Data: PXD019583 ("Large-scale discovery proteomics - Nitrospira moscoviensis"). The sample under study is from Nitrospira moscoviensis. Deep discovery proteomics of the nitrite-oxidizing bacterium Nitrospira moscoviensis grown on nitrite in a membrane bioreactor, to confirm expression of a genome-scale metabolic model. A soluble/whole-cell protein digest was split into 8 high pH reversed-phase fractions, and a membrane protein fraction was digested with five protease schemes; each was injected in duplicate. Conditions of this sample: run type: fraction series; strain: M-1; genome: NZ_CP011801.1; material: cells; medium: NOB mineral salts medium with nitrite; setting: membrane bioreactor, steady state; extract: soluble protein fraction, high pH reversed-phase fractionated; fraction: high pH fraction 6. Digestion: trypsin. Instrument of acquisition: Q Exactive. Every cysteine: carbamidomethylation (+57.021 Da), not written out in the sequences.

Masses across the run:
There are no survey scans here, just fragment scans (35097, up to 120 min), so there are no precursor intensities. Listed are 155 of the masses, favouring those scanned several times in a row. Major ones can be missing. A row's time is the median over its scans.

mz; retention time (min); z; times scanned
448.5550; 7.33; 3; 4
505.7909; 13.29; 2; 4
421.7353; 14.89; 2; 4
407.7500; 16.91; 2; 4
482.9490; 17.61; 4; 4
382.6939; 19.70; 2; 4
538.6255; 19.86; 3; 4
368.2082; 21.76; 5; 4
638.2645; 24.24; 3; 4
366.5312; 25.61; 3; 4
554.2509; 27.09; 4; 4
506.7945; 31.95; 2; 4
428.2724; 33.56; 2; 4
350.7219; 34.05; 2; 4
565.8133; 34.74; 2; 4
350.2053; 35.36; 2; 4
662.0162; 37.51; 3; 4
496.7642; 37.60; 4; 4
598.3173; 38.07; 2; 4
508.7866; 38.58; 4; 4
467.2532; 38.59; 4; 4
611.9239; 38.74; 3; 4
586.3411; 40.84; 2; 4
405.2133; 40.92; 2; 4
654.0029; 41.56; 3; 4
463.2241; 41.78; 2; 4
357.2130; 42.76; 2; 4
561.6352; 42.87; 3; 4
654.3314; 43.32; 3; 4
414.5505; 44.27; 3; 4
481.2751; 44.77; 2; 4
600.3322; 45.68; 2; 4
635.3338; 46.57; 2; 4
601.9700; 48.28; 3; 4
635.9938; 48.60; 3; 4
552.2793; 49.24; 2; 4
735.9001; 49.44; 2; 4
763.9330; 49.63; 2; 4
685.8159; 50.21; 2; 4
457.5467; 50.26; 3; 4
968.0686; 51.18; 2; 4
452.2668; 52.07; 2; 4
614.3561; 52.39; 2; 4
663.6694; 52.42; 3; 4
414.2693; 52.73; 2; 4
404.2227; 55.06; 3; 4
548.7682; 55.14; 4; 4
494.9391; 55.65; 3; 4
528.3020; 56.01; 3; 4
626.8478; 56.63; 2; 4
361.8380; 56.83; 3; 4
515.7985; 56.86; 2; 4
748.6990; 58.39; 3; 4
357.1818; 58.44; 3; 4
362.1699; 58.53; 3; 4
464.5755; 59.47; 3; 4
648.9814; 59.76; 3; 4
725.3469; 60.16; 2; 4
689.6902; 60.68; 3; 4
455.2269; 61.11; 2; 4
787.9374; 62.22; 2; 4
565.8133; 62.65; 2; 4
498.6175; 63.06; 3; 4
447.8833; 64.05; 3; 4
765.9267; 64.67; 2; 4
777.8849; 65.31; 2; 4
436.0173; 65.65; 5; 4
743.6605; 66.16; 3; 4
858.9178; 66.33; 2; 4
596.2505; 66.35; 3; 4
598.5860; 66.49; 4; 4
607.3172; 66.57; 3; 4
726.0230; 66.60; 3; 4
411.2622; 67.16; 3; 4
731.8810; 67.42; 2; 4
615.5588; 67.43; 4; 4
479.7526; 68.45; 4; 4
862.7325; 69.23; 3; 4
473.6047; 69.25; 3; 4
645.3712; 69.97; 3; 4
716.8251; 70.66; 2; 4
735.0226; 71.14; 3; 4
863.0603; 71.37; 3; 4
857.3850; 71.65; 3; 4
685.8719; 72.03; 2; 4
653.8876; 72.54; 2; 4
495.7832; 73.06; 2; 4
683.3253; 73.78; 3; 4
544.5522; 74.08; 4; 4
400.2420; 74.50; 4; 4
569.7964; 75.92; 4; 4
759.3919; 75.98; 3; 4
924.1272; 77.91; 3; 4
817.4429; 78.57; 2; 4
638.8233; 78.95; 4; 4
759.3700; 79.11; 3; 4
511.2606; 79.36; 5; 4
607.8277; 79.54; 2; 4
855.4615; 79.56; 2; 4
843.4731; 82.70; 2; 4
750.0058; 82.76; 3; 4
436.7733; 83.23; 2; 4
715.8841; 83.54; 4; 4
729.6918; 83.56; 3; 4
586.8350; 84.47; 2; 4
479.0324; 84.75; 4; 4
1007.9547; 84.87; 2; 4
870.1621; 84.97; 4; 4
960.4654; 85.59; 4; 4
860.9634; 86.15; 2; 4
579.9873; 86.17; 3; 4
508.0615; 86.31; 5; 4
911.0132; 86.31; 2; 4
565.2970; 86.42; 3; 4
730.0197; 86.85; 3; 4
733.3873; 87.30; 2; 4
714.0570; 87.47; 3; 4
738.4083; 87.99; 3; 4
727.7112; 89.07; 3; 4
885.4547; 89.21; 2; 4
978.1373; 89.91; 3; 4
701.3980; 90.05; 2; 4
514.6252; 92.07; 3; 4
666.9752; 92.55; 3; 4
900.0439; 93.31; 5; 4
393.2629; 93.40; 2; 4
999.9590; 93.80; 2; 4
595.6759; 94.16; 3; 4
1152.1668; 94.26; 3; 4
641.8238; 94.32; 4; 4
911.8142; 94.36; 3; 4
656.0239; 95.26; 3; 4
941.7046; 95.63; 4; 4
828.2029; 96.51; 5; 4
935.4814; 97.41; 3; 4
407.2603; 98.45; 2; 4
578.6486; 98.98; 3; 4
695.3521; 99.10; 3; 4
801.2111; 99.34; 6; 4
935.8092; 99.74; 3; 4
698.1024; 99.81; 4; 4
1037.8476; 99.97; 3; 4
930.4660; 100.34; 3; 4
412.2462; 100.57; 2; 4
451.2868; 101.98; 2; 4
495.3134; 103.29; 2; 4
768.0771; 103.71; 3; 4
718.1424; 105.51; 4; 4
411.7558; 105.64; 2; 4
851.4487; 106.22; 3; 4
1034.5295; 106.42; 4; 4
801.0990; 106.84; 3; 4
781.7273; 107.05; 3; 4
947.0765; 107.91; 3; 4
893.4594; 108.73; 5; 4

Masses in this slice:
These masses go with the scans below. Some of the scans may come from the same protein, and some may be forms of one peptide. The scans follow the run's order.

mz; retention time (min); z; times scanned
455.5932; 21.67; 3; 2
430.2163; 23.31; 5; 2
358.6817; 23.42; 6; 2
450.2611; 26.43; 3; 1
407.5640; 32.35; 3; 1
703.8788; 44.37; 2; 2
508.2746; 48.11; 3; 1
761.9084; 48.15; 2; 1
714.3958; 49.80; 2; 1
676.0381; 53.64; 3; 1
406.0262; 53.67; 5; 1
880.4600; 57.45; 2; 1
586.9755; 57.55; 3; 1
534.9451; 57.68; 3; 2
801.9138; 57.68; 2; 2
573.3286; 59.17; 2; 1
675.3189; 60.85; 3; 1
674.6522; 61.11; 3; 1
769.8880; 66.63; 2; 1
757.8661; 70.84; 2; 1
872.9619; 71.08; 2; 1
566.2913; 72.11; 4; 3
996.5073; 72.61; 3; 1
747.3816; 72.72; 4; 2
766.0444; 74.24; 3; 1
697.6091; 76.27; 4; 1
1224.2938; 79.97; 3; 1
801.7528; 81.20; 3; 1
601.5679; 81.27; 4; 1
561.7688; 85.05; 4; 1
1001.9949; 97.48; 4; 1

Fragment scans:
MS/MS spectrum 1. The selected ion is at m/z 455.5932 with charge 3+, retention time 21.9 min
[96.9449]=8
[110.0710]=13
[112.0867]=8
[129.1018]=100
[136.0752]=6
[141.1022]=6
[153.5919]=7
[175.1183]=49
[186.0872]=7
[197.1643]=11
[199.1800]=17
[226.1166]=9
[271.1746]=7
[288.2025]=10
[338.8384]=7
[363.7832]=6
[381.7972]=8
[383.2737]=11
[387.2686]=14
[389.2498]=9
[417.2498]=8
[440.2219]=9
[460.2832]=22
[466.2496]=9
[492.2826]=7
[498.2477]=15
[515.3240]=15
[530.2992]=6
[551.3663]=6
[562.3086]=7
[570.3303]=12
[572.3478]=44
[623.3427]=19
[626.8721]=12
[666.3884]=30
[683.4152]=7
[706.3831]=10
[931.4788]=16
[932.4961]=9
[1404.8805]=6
Candidate: KLKPQM(ox)YATIR [99%]
Source protein: Putative Heavy metal efflux system, membrane fusion protein (NITMOv2_2615, A0A0K2GDK0)
Fragment annotation: y1 175.1183 | y2 288.2025 | y3 389.2498 | y4 460.2832 | y5 623.3427 | y8^2 498.2477 | y9^2 562.3086 | y2-NH3 271.1746 | y6-CH4SO 706.3831 | y8-CH4SO^2 466.2496 | y9-CH4SO^2 530.2992 | imm R-NH3 112.0867 | imm Y 136.0752
Likely co-fragmented peptide: LIRPADKGQVLR/3 at m/z 455.95, with b3 383.2737 | y3 387.2686 | b5 551.3663 | y5 572.3478 | b6 666.3884

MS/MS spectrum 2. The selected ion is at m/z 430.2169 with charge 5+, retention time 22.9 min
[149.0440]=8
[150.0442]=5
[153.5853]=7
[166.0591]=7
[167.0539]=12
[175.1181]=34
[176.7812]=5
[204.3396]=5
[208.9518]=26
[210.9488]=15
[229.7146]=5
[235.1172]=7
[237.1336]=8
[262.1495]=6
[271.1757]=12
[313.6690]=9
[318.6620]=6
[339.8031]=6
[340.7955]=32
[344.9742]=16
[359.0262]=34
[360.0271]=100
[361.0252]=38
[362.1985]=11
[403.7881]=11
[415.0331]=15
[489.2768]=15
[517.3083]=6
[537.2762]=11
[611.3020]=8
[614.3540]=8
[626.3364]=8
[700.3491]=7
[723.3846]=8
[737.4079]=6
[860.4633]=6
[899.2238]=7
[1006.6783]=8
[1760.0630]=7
Candidate: LVHGGSEVFHSHHPHGGSIR [55%] or IVHGGSEVFHSHHPHGGSIR [35%]
I/L variants: identical fragment masses.
Source protein: Plastocyanin-like domain-containing protein (NITMOv2_4529, A0A0K2GIY6)
Fragment annotation (best match): y1 175.1181 | y5 489.2768 | y6 626.3364 | y6^2 313.6690 | y7 723.3846 | y7^2 362.1985 | y11^2 611.3020 | y2-NH3 271.1757

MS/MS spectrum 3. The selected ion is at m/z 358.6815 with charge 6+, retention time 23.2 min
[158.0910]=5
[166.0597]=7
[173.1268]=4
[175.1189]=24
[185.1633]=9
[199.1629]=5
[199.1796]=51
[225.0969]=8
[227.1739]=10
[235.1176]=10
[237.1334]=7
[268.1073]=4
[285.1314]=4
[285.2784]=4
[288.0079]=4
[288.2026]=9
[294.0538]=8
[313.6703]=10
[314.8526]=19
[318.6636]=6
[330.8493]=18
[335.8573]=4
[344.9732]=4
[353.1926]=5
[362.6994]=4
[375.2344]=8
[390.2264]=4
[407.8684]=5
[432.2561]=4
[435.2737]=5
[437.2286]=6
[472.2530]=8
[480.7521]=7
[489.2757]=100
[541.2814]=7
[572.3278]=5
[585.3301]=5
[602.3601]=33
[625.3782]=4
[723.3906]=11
Candidate: LVHGGSEVFHSHHPHGGSIR [55%] or IVHGGSEVFHSHHPHGGSIR [35%]
I/L variants: identical fragment masses.
Source protein: Plastocyanin-like domain-containing protein (NITMOv2_4529, A0A0K2GIY6)
Fragment annotation (best match): y1 175.1189 | y2 288.2026 | y3 375.2344 | y4 432.2561 | y5 489.2757 | y6^2 313.6703 | y7 723.3906 | y11^3 407.8684 | y1-NH3 158.0910 | y5-NH3 472.2530 | y7-H2O^2 353.1926 | a2 185.1633 | HS internal 225.0969 | HP internal 235.1176 | VH internal 237.1334

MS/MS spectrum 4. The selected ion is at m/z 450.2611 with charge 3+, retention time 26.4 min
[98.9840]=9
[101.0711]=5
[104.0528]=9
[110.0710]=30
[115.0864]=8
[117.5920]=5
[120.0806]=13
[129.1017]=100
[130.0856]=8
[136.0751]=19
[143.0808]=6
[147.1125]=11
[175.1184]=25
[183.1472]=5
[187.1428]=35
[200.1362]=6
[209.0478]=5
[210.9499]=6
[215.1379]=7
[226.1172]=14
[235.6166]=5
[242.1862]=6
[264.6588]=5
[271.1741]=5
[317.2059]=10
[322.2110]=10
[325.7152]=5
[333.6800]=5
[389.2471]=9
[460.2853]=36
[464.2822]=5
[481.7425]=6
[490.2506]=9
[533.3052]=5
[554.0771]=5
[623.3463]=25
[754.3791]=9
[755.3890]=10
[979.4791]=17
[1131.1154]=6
Relative to scan 1, the neutral mass is about 16.00 Da lighter. Recurring here: scan 1's y1, y3, y4 and y5. Shifted by that mass, divided by the ion's charge: scan 1's y8^2 to 490.2506.
Candidate: KLKPQMYATIR [99%]
Source protein: Putative Heavy metal efflux system, membrane fusion protein (NITMOv2_2615, A0A0K2GDK0)
Fragment annotation: y1 175.1184 | y3 389.2471 | y4 460.2853 | y5 623.3463 | y6 754.3791 | y8^2 490.2506 | b2 242.1862 | y2-NH3 271.1741 | y8-NH3^2 481.7425 | imm Q 101.0711 | imm M 104.0528 | imm Y 136.0751

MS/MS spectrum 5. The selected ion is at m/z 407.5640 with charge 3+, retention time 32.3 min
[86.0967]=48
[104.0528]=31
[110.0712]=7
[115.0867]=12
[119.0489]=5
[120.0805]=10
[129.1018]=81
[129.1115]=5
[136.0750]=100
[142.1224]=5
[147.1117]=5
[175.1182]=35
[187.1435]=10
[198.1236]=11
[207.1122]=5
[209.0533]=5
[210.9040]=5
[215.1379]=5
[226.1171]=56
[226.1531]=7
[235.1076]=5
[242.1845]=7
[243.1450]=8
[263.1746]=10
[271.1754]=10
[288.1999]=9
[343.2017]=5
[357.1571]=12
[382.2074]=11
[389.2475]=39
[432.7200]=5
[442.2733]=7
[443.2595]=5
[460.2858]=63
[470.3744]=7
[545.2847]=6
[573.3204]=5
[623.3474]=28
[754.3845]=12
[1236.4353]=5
Compared with scan 4, this peptide measures about 128.09 Da lighter. Shared peaks include scan 4's y1, y3, y4, y5 and y6.
Candidate: LKPQMYATIR [98%]
Source protein: Putative Heavy metal efflux system, membrane fusion protein (NITMOv2_2615, A0A0K2GDK0)
Fragment annotation: y1 175.1182 | y2 288.1999 | y3 389.2475 | y4 460.2858 | y5 623.3474 | y6 754.3845 | b2 242.1845 | y2-NH3 271.1754 | y4-H2O 442.2733 | y4-NH3 443.2595 | y7-H2O^2 432.7200 | TI-CO internal 187.1435 | PQ-CO internal 198.1236 | YA-CO internal 207.1122 | TI internal 215.1379 | PQ internal 226.1171 | KP internal 226.1531 | YA internal 235.1076 | PQM internal 357.1571 | imm L/I 86.0967 | imm M 104.0528 | imm R 129.1115 | imm Y 136.0750

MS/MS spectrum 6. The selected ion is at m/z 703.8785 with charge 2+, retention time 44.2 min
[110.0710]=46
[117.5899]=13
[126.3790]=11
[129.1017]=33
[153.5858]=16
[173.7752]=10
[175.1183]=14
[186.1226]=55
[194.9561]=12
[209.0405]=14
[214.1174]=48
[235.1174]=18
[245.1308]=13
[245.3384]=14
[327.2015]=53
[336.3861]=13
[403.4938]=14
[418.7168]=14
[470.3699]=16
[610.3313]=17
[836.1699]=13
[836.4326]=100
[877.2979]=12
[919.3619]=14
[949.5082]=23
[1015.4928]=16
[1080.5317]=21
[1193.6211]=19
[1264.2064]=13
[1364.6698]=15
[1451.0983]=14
Candidate: NVLMLPEHAVQR [99%]
Source protein: Putative Heavy metal efflux system, membrane fusion protein (NITMOv2_2615, A0A0K2GDK0)
Fragment annotation: y1 175.1183 | y5 610.3313 | y7 836.4326 | y7^2 418.7168 | y8 949.5082 | y10 1193.6211 | b2 214.1174 | b3 327.2015 | a2 186.1226 | LM internal 245.1308 | imm H 110.0710

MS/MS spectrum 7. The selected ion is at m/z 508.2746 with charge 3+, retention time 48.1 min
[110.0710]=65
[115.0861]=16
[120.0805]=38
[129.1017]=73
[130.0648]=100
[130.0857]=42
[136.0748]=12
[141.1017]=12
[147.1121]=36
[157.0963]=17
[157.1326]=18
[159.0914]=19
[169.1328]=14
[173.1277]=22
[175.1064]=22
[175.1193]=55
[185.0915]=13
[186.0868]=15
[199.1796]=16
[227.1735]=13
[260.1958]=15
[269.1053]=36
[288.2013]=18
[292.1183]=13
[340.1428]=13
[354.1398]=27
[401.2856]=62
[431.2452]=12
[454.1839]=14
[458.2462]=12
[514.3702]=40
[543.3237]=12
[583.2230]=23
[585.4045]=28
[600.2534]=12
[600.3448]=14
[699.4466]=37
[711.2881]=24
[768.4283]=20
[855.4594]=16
Candidate: MHANEQLNAIIIR [99%]
Source protein: Putative General secretion pathway protein D (NITMOv2_3369, A0A0K2GFN2)
Fragment annotation: y1 175.1193 | y2 288.2013 | y3 401.2856 | y4 514.3702 | y5 585.4045 | y6 699.4466 | b2 269.1053 | b3 340.1428 | b4 454.1839 | b5 583.2230 | b5^2 292.1183 | b6 711.2881 | AN internal 186.0868 | II-CO internal 199.1796 | II internal 227.1735 | imm H 110.0710

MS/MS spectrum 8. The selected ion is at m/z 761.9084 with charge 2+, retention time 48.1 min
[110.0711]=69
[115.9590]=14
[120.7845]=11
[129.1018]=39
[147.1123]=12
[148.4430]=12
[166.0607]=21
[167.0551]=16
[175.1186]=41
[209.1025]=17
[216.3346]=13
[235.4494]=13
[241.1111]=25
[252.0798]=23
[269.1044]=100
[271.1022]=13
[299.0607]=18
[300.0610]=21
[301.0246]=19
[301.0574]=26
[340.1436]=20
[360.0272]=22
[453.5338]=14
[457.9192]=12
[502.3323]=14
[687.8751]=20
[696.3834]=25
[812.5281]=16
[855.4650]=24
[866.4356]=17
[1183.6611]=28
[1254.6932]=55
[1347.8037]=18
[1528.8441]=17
The same neutral mass as scan 7, at another charge and at about the same time. The peaks in common include that scan's b2, b3 and y1.
Candidate: MHANEQLNAIIIR [90%]
Source protein: Putative General secretion pathway protein D (NITMOv2_3369, A0A0K2GFN2)
Fragment annotation: y1 175.1186 | y7 812.5281 | y10 1183.6611 | y11 1254.6932 | y12^2 696.3834 | b2 269.1044 | b3 340.1436 | y12-NH3^2 687.8751 | a2 241.1111 | HA internal 209.1025 | imm H 110.0711

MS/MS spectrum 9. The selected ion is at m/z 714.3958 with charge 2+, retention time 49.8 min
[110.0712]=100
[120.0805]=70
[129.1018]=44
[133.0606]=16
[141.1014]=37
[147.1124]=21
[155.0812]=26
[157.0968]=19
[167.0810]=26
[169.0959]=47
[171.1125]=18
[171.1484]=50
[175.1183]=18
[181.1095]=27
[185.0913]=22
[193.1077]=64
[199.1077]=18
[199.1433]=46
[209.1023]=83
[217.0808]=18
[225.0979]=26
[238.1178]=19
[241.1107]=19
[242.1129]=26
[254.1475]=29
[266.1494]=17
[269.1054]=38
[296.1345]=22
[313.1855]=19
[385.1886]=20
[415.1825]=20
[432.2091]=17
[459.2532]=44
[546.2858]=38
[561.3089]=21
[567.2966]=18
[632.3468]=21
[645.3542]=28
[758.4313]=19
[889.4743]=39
Candidate: VVSPGVMIVSPNTK [99%]
Source protein: Putative General secretion pathway protein D (NITMOv2_3369, A0A0K2GFN2)
Fragment annotation: y1 147.1124 | y4 459.2532 | y5 546.2858 | y6 645.3542 | y7 758.4313 | y8 889.4743 | b2 199.1433 | y1-H2O 129.1018 | a2 171.1484 | SPG internal 242.1129 | PGV internal 254.1475 | PGVM internal 385.1886

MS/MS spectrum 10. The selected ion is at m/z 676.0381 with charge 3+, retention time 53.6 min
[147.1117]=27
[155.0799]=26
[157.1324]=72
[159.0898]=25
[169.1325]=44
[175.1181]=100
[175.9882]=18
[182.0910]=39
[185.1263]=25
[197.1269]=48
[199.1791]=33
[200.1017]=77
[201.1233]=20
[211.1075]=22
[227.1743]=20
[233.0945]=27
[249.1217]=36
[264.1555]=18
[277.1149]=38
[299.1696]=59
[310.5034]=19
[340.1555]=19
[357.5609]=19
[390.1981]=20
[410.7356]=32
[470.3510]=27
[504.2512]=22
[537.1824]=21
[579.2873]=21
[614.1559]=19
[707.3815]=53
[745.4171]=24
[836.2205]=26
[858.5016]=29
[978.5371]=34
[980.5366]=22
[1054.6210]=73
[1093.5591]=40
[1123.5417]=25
Candidate: ALLKEHQIDSAIEQFKR [90%]
Source protein: Putative General secretion pathway protein D (NITMOv2_3369, A0A0K2GFN2)
Fragment annotation: y1 175.1181 | y5 707.3815 | y8 978.5371 | y9 1093.5591 | b2 185.1263 | b7^2 410.7356 | a2 157.1324
Likely co-fragmented peptide: QAVPVLSLAQAQK/2 at m/z 676.90, with y1 147.1117 | b2 200.1017 | b3 299.1696 | y7 745.4171 | y8 858.5016 | y10 1054.6210

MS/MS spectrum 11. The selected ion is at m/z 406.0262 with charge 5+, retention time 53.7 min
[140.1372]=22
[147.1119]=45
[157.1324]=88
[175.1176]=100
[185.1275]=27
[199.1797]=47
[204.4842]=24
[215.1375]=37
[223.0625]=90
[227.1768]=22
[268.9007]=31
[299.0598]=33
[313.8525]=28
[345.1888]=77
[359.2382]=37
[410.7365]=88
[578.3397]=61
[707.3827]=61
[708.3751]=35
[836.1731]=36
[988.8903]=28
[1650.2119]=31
The same neutral mass as scan 10, in a different charge state and at about the same time. Shared peaks include that scan's b2, b7^2, y1 and y5.
Candidate: ALLKEHQIDSAIEQFKR [90%]
Source protein: Putative General secretion pathway protein D (NITMOv2_3369, A0A0K2GFN2)
Fragment annotation: y1 175.1176 | y4 578.3397 | y5 707.3827 | b2 185.1275 | b7^2 410.7365 | y5-H2O^2 345.1888 | a2 157.1324 | LL-CO internal 199.1797 | LL internal 227.1768

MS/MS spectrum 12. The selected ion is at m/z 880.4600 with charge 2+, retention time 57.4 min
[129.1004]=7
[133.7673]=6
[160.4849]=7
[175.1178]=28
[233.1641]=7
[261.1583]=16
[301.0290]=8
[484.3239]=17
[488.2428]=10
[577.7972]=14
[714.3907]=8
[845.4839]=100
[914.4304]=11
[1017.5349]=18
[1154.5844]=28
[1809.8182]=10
Candidate: LFSSAVHGDPYTPLVR as its M+1 isotope [90%]
Source protein: Plastocyanin-like domain-containing protein (NITMOv2_4529, A0A0K2GIY6)
Fragment annotation: y1 175.1178 | y4 484.3239 | y7 845.4839 | y9 1017.5349 | y10 1154.5844 | y10^2 577.7972 | b2 261.1583 | b9 914.4304 | b5-H2O 488.2428 | a2 233.1641

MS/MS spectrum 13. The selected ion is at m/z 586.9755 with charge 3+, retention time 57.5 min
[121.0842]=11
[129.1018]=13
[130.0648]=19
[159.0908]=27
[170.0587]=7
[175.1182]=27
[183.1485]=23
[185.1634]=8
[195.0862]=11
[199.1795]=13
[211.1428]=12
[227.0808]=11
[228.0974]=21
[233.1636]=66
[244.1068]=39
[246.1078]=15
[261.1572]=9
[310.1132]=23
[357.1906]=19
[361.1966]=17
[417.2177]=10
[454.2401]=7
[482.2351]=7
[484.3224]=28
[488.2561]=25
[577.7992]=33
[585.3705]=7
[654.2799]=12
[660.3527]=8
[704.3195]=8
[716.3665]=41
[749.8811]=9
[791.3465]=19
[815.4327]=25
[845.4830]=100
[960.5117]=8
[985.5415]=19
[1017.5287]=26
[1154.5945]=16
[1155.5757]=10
Candidate: LFSSAVHGDPYTPLVR [99%]
Source protein: Plastocyanin-like domain-containing protein (NITMOv2_4529, A0A0K2GIY6)
Fragment annotation: y1 175.1182 | y4 484.3224 | y5 585.3705 | y7 845.4830 | y8 960.5117 | y9 1017.5287 | y10 1154.5945 | y10^2 577.7992 | y14^2 749.8811 | b2 261.1572 | a2 233.1636 | PL-CO internal 183.1485 | HG internal 195.0862 | PL internal 211.1428 | SSA-H2O internal 228.0974 | SSA internal 246.1078 | HGD internal 310.1132
Likely co-fragmented peptide: WGLVEVAAGNR/2 at m/z 586.31, with b2 244.1068 | b3 357.1906 | y4 417.2177 | y5 488.2561 | y7 716.3665 | y8 815.4327 | y10 985.5415

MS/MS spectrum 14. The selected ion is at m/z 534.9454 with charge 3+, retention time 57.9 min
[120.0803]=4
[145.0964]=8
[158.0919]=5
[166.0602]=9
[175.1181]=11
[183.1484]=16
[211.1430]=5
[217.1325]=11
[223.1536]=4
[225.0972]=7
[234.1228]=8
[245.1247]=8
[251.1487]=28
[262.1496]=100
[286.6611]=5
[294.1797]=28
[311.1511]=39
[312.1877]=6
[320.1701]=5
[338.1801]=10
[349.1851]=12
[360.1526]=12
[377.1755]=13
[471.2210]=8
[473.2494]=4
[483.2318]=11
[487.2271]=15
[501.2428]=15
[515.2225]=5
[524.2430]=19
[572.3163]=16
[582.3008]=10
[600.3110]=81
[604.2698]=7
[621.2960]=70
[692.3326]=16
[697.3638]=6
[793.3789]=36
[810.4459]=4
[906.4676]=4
Candidate: IHSYVPITAPFDSR [99%]
Source protein: Putative Heavy metal efflux system, membrane fusion protein (NITMOv2_2615, A0A0K2GDK0)
Fragment annotation: y1 175.1181 | y2 262.1496 | y3 377.1755 | y4 524.2430 | y5 621.2960 | y5^2 311.1511 | y6 692.3326 | y7 793.3789 | y8 906.4676 | b2 251.1487 | b3 338.1801 | b4 501.2428 | b5 600.3110 | b6 697.3638 | b6^2 349.1851 | b7 810.4459 | y1-NH3 158.0919 | y2-NH3 245.1247 | y3-NH3 360.1526 | y5-NH3 604.2698 | b3-H2O 320.1701 | b4-H2O 483.2318 | b5-H2O 582.3008 | a2 223.1536 | a4 473.2494 | a5 572.3163 | PI-CO internal 183.1484 | PI internal 211.1430 | HS internal 225.0972 | PIT-H2O internal 294.1797 | PIT internal 312.1877 | HSYV internal 487.2271 | imm F 120.0803

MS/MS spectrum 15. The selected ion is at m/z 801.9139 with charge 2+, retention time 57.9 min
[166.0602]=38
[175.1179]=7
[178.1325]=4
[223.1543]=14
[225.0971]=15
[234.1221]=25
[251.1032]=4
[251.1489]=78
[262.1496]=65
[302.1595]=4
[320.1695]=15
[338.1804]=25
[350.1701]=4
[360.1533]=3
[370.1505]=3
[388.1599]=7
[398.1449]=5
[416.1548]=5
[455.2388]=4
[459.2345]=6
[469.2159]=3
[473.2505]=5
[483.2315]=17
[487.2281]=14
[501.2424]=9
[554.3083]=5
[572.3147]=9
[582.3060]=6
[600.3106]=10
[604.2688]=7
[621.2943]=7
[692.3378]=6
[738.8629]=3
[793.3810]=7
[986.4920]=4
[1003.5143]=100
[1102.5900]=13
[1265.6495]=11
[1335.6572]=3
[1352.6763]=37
Same neutral mass as scan 14, at another charge and at about the same time. Recurring here: that scan's b3, b4, b5, y1, y2, y5, y6 and y7.
Candidate: IHSYVPITAPFDSR [99%]
Source protein: Putative Heavy metal efflux system, membrane fusion protein (NITMOv2_2615, A0A0K2GDK0)
Fragment annotation: y1 175.1179 | y2 262.1496 | y5 621.2943 | y6 692.3378 | y7 793.3810 | y9 1003.5143 | y10 1102.5900 | y11 1265.6495 | y12 1352.6763 | b2 251.1489 | b3 338.1804 | b4 501.2424 | b5 600.3106 | y3-NH3 360.1533 | y5-NH3 604.2688 | y9-NH3 986.4920 | y12-NH3 1335.6572 | b3-H2O 320.1695 | b4-H2O 483.2315 | b5-H2O 582.3060 | a2 223.1543 | a4 473.2505 | a5 572.3147 | HS internal 225.0971 | SY internal 251.1032 | SYV internal 350.1701 | HSY-H2O internal 370.1505 | HSY internal 388.1599 | HSYV internal 487.2281

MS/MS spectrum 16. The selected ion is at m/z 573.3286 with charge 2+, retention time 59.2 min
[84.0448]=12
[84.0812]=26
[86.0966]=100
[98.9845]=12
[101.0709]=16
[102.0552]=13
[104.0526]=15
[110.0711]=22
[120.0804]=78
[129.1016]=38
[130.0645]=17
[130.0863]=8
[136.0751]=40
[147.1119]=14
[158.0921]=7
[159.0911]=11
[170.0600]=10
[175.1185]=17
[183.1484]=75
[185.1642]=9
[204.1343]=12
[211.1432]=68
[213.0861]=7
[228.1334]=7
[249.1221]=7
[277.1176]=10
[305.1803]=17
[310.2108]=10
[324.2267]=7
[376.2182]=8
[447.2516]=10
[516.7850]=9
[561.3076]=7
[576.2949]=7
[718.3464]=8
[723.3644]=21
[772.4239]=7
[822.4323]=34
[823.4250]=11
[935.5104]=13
Candidate: LPIVFEAATGK [99%]
Source protein: Plastocyanin-like domain-containing protein (NITMOv2_4529, A0A0K2GIY6)
Fragment annotation: y1 147.1119 | y2 204.1343 | y3 305.1803 | y4 376.2182 | y5 447.2516 | y6 576.2949 | y7 723.3644 | y8 822.4323 | y9 935.5104 | y10^2 516.7850 | b2 211.1432 | b3 324.2267 | y1-H2O 129.1016 | y1-NH3 130.0863 | a2 183.1484 | FE-CO internal 249.1221 | FE internal 277.1176 | PIV internal 310.2108 | imm E-H2O 84.0448 | imm K-NH3 84.0812 | imm L/I 86.0966 | imm E 102.0552 | imm F 120.0804

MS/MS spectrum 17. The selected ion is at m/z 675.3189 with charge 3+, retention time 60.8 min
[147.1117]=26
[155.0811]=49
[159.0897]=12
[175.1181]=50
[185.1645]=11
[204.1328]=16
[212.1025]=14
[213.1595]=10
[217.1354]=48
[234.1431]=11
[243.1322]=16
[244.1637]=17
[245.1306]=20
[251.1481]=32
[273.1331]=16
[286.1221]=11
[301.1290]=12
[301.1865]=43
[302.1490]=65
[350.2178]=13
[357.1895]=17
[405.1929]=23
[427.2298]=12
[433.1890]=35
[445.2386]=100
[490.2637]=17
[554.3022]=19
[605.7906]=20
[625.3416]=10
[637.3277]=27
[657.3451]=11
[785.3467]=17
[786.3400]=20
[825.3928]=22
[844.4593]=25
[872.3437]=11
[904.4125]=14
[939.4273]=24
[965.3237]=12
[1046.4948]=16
Candidate: IHVFGASNEQNGMFSVER as its M+2 isotope [95%]
Source protein: Plastocyanin-like domain-containing protein (NITMOv2_4529, A0A0K2GIY6)
Fragment annotation: y1 175.1181 | y4 490.2637 | y5 637.3277 | y7 825.3928 | y8 939.4273 | b2 251.1481 | b3 350.2178 | b5 554.3022 | b6 625.3416 | b8-NH3^2 405.1929

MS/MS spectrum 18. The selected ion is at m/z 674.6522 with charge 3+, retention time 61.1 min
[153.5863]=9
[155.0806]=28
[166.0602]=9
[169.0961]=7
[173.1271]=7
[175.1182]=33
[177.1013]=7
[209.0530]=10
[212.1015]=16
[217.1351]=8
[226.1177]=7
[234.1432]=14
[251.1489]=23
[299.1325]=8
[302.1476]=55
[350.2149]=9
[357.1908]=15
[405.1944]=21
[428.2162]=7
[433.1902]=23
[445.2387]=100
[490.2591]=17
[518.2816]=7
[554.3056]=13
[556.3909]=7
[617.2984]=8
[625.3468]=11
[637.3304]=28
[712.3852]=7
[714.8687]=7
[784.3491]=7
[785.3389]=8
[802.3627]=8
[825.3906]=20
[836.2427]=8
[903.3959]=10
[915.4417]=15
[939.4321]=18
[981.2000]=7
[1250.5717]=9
Candidate: IHVFGASNEQNGMFSVER [99%]
Source protein: Plastocyanin-like domain-containing protein (NITMOv2_4529, A0A0K2GIY6)
Fragment annotation: y1 175.1182 | y4 490.2591 | y5 637.3304 | y7 825.3906 | y8 939.4321 | b2 251.1489 | b3 350.2149 | b5 554.3056 | b6 625.3468 | b8-NH3^2 405.1944

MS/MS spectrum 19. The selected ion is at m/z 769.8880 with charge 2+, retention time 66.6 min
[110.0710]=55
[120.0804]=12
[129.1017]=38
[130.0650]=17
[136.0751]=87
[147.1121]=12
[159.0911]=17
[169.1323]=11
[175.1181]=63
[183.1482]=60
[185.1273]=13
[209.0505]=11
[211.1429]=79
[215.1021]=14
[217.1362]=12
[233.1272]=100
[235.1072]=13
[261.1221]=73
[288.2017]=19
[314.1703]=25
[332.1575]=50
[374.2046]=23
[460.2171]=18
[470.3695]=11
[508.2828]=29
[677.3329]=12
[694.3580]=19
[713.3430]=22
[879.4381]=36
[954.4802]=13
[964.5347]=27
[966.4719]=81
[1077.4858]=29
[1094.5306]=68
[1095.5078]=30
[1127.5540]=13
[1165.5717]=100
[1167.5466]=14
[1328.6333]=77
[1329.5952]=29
Candidate: LPYAQSGQWGYLR [99%]
Source protein: Plastocyanin-like domain-containing protein (NITMOv2_4529, A0A0K2GIY6)
Fragment annotation: y1 175.1181 | y2 288.2017 | y4 508.2828 | y5 694.3580 | y7 879.4381 | y8 966.4719 | y9 1094.5306 | y10 1165.5717 | y11 1328.6333 | y12^2 713.3430 | b2 211.1429 | b3 374.2046 | y5-NH3 677.3329 | a2 183.1482 | PY-CO internal 233.1272 | YA internal 235.1072 | PY internal 261.1221 | PYA internal 332.1575 | PYAQ internal 460.2171 | imm Y 136.0751 | imm W 159.0911

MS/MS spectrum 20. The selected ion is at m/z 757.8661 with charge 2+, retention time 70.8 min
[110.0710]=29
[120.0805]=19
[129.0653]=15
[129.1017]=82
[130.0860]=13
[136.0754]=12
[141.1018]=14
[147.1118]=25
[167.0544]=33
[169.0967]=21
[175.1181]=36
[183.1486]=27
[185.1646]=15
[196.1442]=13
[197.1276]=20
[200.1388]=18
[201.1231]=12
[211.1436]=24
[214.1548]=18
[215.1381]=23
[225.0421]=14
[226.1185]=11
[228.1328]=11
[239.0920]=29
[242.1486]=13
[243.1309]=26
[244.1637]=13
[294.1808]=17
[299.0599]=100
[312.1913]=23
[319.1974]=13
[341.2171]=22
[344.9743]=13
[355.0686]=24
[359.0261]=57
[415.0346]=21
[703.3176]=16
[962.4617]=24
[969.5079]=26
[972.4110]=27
Candidate: QLTSLGPDSYMFR [90%]
Source protein: Putative General secretion pathway protein D (NITMOv2_3369, A0A0K2GFN2)
Fragment annotation: y1 175.1181 | y5 703.3176 | y8 972.4110 | b2 242.1486 | a2 214.1548 | imm F 120.0805 | imm Y 136.0754

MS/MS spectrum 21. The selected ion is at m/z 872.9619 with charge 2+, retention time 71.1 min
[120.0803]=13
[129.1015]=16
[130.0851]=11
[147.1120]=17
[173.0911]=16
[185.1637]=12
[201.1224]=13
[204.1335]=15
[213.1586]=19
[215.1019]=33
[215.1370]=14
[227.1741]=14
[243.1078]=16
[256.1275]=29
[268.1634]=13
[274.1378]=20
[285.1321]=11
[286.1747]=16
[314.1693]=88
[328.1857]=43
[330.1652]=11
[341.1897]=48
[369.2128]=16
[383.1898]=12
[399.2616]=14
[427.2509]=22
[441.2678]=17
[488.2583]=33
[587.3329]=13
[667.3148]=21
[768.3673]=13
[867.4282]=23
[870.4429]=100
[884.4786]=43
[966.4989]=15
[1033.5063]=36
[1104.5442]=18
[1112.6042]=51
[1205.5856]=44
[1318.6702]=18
Candidate: VDVLLTAYPGEVFHGK [99%]
Source protein: Putative Heavy metal efflux system, membrane fusion protein (NITMOv2_2615, A0A0K2GDK0)
Fragment annotation: y1 147.1120 | y2 204.1335 | y3 341.1897 | y4 488.2583 | y5 587.3329 | y8 870.4429 | y9 1033.5063 | y10 1104.5442 | y11 1205.5856 | y12 1318.6702 | b2 215.1019 | b3 314.1693 | b4 427.2509 | y1-H2O 129.1015 | y1-NH3 130.0851 | a3 286.1747 | TA internal 173.0911 | VL-CO internal 185.1637 | VL internal 213.1586 | LT internal 215.1370 | LL internal 227.1741 | FH internal 285.1321 | DVL internal 328.1857 | PGEV internal 383.1898 | DVLL internal 441.2678 | PGEVFH internal 667.3148 | imm F 120.0803

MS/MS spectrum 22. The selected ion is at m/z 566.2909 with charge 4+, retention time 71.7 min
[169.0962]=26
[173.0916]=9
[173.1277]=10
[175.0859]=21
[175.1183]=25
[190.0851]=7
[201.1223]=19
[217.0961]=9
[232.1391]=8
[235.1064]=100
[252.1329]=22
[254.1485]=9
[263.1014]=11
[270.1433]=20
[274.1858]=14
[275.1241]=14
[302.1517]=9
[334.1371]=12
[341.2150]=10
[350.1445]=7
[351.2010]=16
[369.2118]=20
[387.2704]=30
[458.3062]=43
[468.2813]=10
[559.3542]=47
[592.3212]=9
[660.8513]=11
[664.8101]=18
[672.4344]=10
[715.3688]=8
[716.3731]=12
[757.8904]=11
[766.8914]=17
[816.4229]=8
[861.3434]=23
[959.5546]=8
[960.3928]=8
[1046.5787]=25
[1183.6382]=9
Candidate: DFPATVVPDHHSTADITALVR [99%]
Source protein: Putative Heavy metal efflux system, membrane fusion protein (NITMOv2_2615, A0A0K2GDK0)
Fragment annotation: y1 175.1183 | y2 274.1858 | y3 387.2704 | y4 458.3062 | y5 559.3542 | y6 672.4344 | y9 959.5546 | y10 1046.5787 | y11 1183.6382 | y11^2 592.3212 | y12^2 660.8513 | y14^2 766.8914 | y15^2 816.4229 | y20^3 716.3731 | b2 263.1014 | y14-H2O^2 757.8904 | a2 235.1064 | PA internal 169.0962 | AT internal 173.0916 | TV-CO internal 173.1277 | TV internal 201.1223 | PAT-H2O internal 252.1329 | PAT internal 270.1433 | HH internal 275.1241 | PDH internal 350.1445 | PATV internal 369.2118 | PATVV internal 468.2813

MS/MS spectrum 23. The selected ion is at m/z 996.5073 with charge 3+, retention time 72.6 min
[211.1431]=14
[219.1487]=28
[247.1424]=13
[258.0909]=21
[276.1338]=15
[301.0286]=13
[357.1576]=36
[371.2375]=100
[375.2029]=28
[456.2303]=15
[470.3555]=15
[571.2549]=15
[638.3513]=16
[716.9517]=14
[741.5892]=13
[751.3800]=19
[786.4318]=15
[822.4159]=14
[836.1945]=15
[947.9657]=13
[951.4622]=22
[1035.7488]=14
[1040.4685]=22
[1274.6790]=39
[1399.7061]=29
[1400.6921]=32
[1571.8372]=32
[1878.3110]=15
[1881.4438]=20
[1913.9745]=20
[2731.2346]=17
Candidate: VFQPCVVDKPEDPVTPIIEAHAGDPVR as its M+2 isotope [90%]
Source protein: Plastocyanin-like domain-containing protein (NITMOv2_4529, A0A0K2GIY6)
Fragment annotation: y3 371.2375 | y7 751.3800 | y8 822.4159 | y9 951.4622 | y12 1274.6790 | y15 1571.8372 | y15^2 786.4318 | b2 247.1424 | b3 375.2029 | a2 219.1487 | PI internal 211.1431 | PC internal 258.0909 | FQ internal 276.1338 | PCV internal 357.1576 | PCVVD internal 571.2549

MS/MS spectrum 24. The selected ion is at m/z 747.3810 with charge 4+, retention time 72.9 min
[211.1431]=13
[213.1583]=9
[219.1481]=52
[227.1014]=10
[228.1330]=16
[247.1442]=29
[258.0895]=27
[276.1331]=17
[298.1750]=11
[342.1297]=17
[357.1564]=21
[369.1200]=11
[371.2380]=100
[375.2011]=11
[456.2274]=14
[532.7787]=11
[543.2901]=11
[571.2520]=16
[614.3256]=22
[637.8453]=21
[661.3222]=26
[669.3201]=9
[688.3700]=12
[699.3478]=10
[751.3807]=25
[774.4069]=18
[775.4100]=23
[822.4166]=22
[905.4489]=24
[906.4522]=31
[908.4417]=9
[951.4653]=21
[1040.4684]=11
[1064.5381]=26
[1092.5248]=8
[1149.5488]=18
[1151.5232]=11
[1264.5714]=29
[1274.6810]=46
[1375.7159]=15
Candidate: VFQPCVVDKPEDPVTPIIEAHAGDPVR as its M+1 isotope [90%]
Source protein: Plastocyanin-like domain-containing protein (NITMOv2_4529, A0A0K2GIY6)
Fragment annotation: y3 371.2380 | y5 543.2901 | y6 614.3256 | y7 751.3807 | y8 822.4166 | y9 951.4653 | y10 1064.5381 | y10^2 532.7787 | y12 1274.6810 | y12^2 637.8453 | y13 1375.7159 | y13^2 688.3700 | b2 247.1442 | b3 375.2011 | a2 219.1481 | PI internal 211.1431 | PE internal 227.1014 | PC internal 258.0895 | FQ internal 276.1331 | PVT internal 298.1750 | PED internal 342.1297 | PCV internal 357.1564 | PCVV internal 456.2274 | PCVVD internal 571.2520 | PCVVDK internal 699.3478

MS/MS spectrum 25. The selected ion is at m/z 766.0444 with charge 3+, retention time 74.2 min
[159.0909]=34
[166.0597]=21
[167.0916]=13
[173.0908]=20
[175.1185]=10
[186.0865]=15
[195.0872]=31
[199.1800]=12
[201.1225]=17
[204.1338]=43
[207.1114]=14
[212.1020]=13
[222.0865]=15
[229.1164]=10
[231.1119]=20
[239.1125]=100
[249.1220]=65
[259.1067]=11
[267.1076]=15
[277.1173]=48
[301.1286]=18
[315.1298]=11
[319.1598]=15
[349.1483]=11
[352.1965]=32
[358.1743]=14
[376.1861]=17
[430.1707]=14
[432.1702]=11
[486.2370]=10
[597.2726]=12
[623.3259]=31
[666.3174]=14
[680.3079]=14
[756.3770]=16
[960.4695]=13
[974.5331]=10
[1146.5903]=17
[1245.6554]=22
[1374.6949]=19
Candidate: EFVLMYHEVGDEAFRPLNK as its M+2 isotope [90%]
Source protein: Plastocyanin-like domain-containing protein (NITMOv2_4529, A0A0K2GIY6)
Fragment annotation: y8 974.5331 | y10 1146.5903 | y11 1245.6554 | y11^2 623.3259 | y12 1374.6949 | y13^2 756.3770 | b2 277.1173 | b3 376.1861 | b2-H2O 259.1067 | b3-H2O 358.1743 | a2 249.1220 | YHE internal 430.1707 | MYH internal 432.1702

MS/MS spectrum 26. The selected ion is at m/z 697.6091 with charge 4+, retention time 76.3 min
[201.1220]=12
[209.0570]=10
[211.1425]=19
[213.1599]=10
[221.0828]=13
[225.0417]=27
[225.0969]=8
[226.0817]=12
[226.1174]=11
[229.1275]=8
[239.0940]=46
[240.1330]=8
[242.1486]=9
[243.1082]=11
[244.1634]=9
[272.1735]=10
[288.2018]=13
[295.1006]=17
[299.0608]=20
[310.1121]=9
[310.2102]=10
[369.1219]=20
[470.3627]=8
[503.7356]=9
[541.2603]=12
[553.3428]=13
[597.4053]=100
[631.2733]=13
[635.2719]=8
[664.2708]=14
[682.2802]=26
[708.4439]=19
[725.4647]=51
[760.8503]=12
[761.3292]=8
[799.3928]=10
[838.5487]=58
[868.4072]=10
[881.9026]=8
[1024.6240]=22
Candidate: EKDGHDPGAVTN(deam)GLQNQWIQPLVIR as its M+1 isotope [85%] or none of these [15%]
Source protein: Plastocyanin-like domain-containing protein (NITMOv2_4529, A0A0K2GIY6)
Fragment annotation: y2 288.2018 | y5 597.4053 | y6 725.4647 | y7 838.5487 | y8 1024.6240 | b6 682.2802 | b10^2 503.7356 | b15^2 760.8503 | b17^2 881.9026 | y6-NH3 708.4439 | b2-H2O 240.1330 | b6-H2O 664.2708 | b7-H2O 761.3292 | b13-H2O^2 631.2733 | VT internal 201.1220 | PL internal 211.1425 | LV internal 213.1599 | QP internal 226.1174 | LQ internal 242.1486 | QN internal 243.1082 | DGH internal 310.1121 | PLV internal 310.2102 | PGAVTN(deam) internal 541.2603

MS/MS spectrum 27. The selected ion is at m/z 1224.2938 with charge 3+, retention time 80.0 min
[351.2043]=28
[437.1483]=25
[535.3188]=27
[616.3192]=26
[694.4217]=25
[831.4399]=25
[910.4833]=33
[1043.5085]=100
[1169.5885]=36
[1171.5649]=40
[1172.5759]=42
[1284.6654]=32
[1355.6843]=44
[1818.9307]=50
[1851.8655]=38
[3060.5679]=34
Candidate: GALPAGTN(deam)GSAGSRPLSDAAVPGPVLAIQPDETAVQAGR as its M+1 isotope [55%] or none of these [45%]
Source protein: Putative General secretion pathway protein D (NITMOv2_3369, A0A0K2GFN2), if the peptide is right
Fragment annotation: y8 831.4399 | y10 1043.5085 | y11 1171.5649 | y12 1284.6654 | y13 1355.6843 | VPGP internal 351.2043 | PGPVLA internal 535.3188 | y11+i 1172.5759

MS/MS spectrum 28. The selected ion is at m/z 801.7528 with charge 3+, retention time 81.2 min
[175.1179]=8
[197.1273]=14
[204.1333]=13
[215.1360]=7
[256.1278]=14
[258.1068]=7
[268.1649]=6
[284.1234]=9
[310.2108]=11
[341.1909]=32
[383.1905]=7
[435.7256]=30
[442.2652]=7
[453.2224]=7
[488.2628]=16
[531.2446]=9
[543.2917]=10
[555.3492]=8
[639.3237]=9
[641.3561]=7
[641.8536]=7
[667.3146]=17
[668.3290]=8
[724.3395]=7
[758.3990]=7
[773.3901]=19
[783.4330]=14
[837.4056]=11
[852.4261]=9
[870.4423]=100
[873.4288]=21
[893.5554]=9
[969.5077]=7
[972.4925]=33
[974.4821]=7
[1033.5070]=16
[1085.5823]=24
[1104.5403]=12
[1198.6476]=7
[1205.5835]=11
Against scan 21, the neutral mass is about 658.33 Da heavier. Recurring here: scan 21's y2, y3, y4, y8, y9, y10 and y11. Shifted by that mass: scan 21's b2 to 873.4288 (b8 here), b3 to 972.4925 (b9 here), b4 to 1085.5823 (b10 here).
Candidate: SSVEQKVDVLLTAYPGEVFHGK [99%]
Source protein: Putative Heavy metal efflux system, membrane fusion protein (NITMOv2_2615, A0A0K2GDK0)
Fragment annotation: y2 204.1333 | y3 341.1909 | y4 488.2628 | y7 773.3901 | y8 870.4423 | y8^2 435.7256 | y9 1033.5070 | y10 1104.5403 | y11 1205.5835 | b5 531.2446 | b7 758.3990 | b8 873.4288 | b9 972.4925 | b10 1085.5823 | b10^2 543.2917 | b11 1198.6476 | y8-H2O 852.4261 | b3-H2O 256.1278 | b12-H2O^2 641.3561 | b12-NH3^2 641.8536 | LT-H2O internal 197.1273 | LT internal 215.1360 | EQ internal 258.1068 | PGE internal 284.1234 | PGEV internal 383.1905 | KVDV internal 442.2652 | PGEVFH internal 667.3146

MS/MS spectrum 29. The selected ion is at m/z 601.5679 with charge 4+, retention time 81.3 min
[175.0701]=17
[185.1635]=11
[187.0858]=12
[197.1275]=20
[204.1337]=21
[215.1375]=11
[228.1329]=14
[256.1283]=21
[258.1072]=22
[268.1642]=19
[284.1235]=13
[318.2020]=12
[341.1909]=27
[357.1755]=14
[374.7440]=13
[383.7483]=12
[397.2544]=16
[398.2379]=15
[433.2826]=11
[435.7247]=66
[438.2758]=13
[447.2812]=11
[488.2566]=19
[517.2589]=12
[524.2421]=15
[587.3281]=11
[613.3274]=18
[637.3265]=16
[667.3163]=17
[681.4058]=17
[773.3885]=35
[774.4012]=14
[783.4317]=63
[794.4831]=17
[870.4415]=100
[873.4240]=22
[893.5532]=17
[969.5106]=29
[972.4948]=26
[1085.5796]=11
The same neutral mass as scan 28, at another charge and at about the same time. The peaks in common include that scan's b9, b10, y2, y3, y4, y7, y8 and y8^2.
Candidate: SSVEQKVDVLLTAYPGEVFHGK [99%]
Source protein: Putative Heavy metal efflux system, membrane fusion protein (NITMOv2_2615, A0A0K2GDK0)
Fragment annotation: y2 204.1337 | y3 341.1909 | y4 488.2566 | y5 587.3281 | y7 773.3885 | y8 870.4415 | y8^2 435.7247 | y9^2 517.2589 | b2 175.0701 | b8 873.4240 | b9 972.4948 | b10 1085.5796 | b3-H2O 256.1283 | LT-H2O internal 197.1275 | LT internal 215.1375 | EQ internal 258.1072 | PGE internal 284.1235 | VEQ internal 357.1755 | PGEVFH internal 667.3163
Likely co-fragmented peptide: EKRPAVIVVQEWWGLTDHIK/4 at m/z 601.83, with y3 397.2544 | y5 613.3274 | y7 783.4317 | b7 794.4831 | b8 893.5532 | y8 969.5106

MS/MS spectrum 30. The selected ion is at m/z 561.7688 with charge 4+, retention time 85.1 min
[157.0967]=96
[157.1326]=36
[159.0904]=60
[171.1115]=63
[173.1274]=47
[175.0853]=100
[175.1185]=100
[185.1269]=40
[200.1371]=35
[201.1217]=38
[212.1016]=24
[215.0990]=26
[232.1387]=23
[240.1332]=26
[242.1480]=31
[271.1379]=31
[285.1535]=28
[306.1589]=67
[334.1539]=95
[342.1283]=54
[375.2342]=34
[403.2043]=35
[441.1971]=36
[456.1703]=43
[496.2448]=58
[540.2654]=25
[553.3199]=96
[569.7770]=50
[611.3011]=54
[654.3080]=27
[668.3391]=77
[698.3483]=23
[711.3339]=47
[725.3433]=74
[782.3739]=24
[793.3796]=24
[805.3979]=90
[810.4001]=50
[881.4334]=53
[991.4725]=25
Candidate: FWVDSDVGTVFWHDHALGR [99%]
Source protein: Plastocyanin-like domain-containing protein (NITMOv2_4529, A0A0K2GIY6)
Fragment annotation: y1 175.1185 | y2 232.1387 | y5 553.3199 | y6 668.3391 | y7 805.3979 | y7^2 403.2043 | y8 991.4725 | y8^2 496.2448 | y9^2 569.7770 | y12^2 698.3483 | b2 334.1539 | a2 306.1589 | VG internal 157.0967 | AL-CO internal 157.1326 | LG internal 171.1115 | TV-CO internal 173.1274 | AL internal 185.1269 | TV internal 201.1217 | VD internal 215.0990 | ALG internal 242.1480 | imm W 159.0904

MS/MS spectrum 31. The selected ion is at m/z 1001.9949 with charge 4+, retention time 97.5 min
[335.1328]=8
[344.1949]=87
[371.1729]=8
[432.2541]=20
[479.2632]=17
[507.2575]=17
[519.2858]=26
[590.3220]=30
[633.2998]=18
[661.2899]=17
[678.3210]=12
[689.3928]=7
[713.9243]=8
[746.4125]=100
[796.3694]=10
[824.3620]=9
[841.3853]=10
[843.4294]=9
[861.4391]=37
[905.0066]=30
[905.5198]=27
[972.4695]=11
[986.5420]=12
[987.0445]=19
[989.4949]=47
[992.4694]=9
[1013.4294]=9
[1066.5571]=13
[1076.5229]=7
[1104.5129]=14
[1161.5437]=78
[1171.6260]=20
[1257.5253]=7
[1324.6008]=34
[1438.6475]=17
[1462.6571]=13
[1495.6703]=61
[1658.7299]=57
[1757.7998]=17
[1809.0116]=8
Candidate: unidentified

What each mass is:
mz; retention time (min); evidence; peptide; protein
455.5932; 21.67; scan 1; KLKPQM(ox)YATIR; Putative Heavy metal efflux system, membrane fusion protein (A0A0K2GDK0)
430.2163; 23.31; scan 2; LVHGGSEVFHSHHPHGGSIR (I or L uncertain); Plastocyanin-like domain-containing protein (A0A0K2GIY6)
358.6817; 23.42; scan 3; LVHGGSEVFHSHHPHGGSIR (I or L uncertain); Plastocyanin-like domain-containing protein (A0A0K2GIY6)
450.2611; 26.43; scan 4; KLKPQMYATIR; Putative Heavy metal efflux system, membrane fusion protein (A0A0K2GDK0)
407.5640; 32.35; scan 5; LKPQMYATIR; Putative Heavy metal efflux system, membrane fusion protein (A0A0K2GDK0)
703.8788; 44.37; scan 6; NVLMLPEHAVQR; Putative Heavy metal efflux system, membrane fusion protein (A0A0K2GDK0)
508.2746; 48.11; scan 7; MHANEQLNAIIIR; Putative General secretion pathway protein D (A0A0K2GFN2)
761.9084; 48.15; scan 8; MHANEQLNAIIIR; Putative General secretion pathway protein D (A0A0K2GFN2)
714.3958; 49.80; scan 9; VVSPGVMIVSPNTK; Putative General secretion pathway protein D (A0A0K2GFN2)
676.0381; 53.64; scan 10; ALLKEHQIDSAIEQFKR; Putative General secretion pathway protein D (A0A0K2GFN2)
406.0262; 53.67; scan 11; ALLKEHQIDSAIEQFKR; Putative General secretion pathway protein D (A0A0K2GFN2)
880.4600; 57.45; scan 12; LFSSAVHGDPYTPLVR as its M+1 isotope; Plastocyanin-like domain-containing protein (A0A0K2GIY6)
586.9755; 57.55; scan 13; LFSSAVHGDPYTPLVR; Plastocyanin-like domain-containing protein (A0A0K2GIY6)
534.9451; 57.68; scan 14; IHSYVPITAPFDSR; Putative Heavy metal efflux system, membrane fusion protein (A0A0K2GDK0)
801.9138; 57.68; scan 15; IHSYVPITAPFDSR; Putative Heavy metal efflux system, membrane fusion protein (A0A0K2GDK0)
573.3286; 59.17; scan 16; LPIVFEAATGK; Plastocyanin-like domain-containing protein (A0A0K2GIY6)
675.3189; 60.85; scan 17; IHVFGASNEQNGMFSVER as its M+2 isotope; Plastocyanin-like domain-containing protein (A0A0K2GIY6)
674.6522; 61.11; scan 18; IHVFGASNEQNGMFSVER; Plastocyanin-like domain-containing protein (A0A0K2GIY6)
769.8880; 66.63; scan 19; LPYAQSGQWGYLR; Plastocyanin-like domain-containing protein (A0A0K2GIY6)
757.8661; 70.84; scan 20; QLTSLGPDSYMFR; Putative General secretion pathway protein D (A0A0K2GFN2)
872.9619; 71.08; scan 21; VDVLLTAYPGEVFHGK; Putative Heavy metal efflux system, membrane fusion protein (A0A0K2GDK0)
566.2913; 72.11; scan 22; DFPATVVPDHHSTADITALVR; Putative Heavy metal efflux system, membrane fusion protein (A0A0K2GDK0)
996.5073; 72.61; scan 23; VFQPCVVDKPEDPVTPIIEAHAGDPVR as its M+2 isotope; Plastocyanin-like domain-containing protein (A0A0K2GIY6)
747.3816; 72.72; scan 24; VFQPCVVDKPEDPVTPIIEAHAGDPVR as its M+1 isotope; Plastocyanin-like domain-containing protein (A0A0K2GIY6)
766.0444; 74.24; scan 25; EFVLMYHEVGDEAFRPLNK as its M+2 isotope; Plastocyanin-like domain-containing protein (A0A0K2GIY6)
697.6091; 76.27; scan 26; EKDGHDPGAVTN(deam)GLQNQWIQPLVIR as its M+1 isotope; Plastocyanin-like domain-containing protein (A0A0K2GIY6)
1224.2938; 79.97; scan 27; GALPAGTN(deam)GSAGSRPLSDAAVPGPVLAIQPDETAVQAGR as its M+1 isotope (uncertain); Putative General secretion pathway protein D (A0A0K2GFN2), if the peptide is right
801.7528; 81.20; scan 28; SSVEQKVDVLLTAYPGEVFHGK; Putative Heavy metal efflux system, membrane fusion protein (A0A0K2GDK0)
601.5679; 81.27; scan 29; SSVEQKVDVLLTAYPGEVFHGK; Putative Heavy metal efflux system, membrane fusion protein (A0A0K2GDK0)
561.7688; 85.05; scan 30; FWVDSDVGTVFWHDHALGR; Plastocyanin-like domain-containing protein (A0A0K2GIY6)
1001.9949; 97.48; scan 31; unknown; -

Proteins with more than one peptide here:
- Scans 1, 4, 5, 6, 14, 15, 21, 22, 28 and 29: 7 peptides of Putative Heavy metal efflux system, membrane fusion protein (NITMOv2_2615, A0A0K2GDK0). These scans cover residues 115-135, 241-254, 305-326, 353-363 and 371-382 of its 442 residues.
- Scans 2, 3, 12, 13, 16, 17, 18, 19, 23, 24, 25, 26 and 30: 9 peptides of Plastocyanin-like domain-containing protein (NITMOv2_4529, A0A0K2GIY6). These scans cover residues 180-204, 332-350, 425-444, 657-667, 929-947, 1083-1098, 1466-1510 and 1560-1572 of its 1610 residues.
- Scans 7, 8, 9, 10, 11 and 20: 4 peptides of Putative General secretion pathway protein D (NITMOv2_3369, A0A0K2GFN2). These scans cover residues 89-105, 250-263, 300-312 and 384-396 of its 770 residues. Scan 27 may belong here too.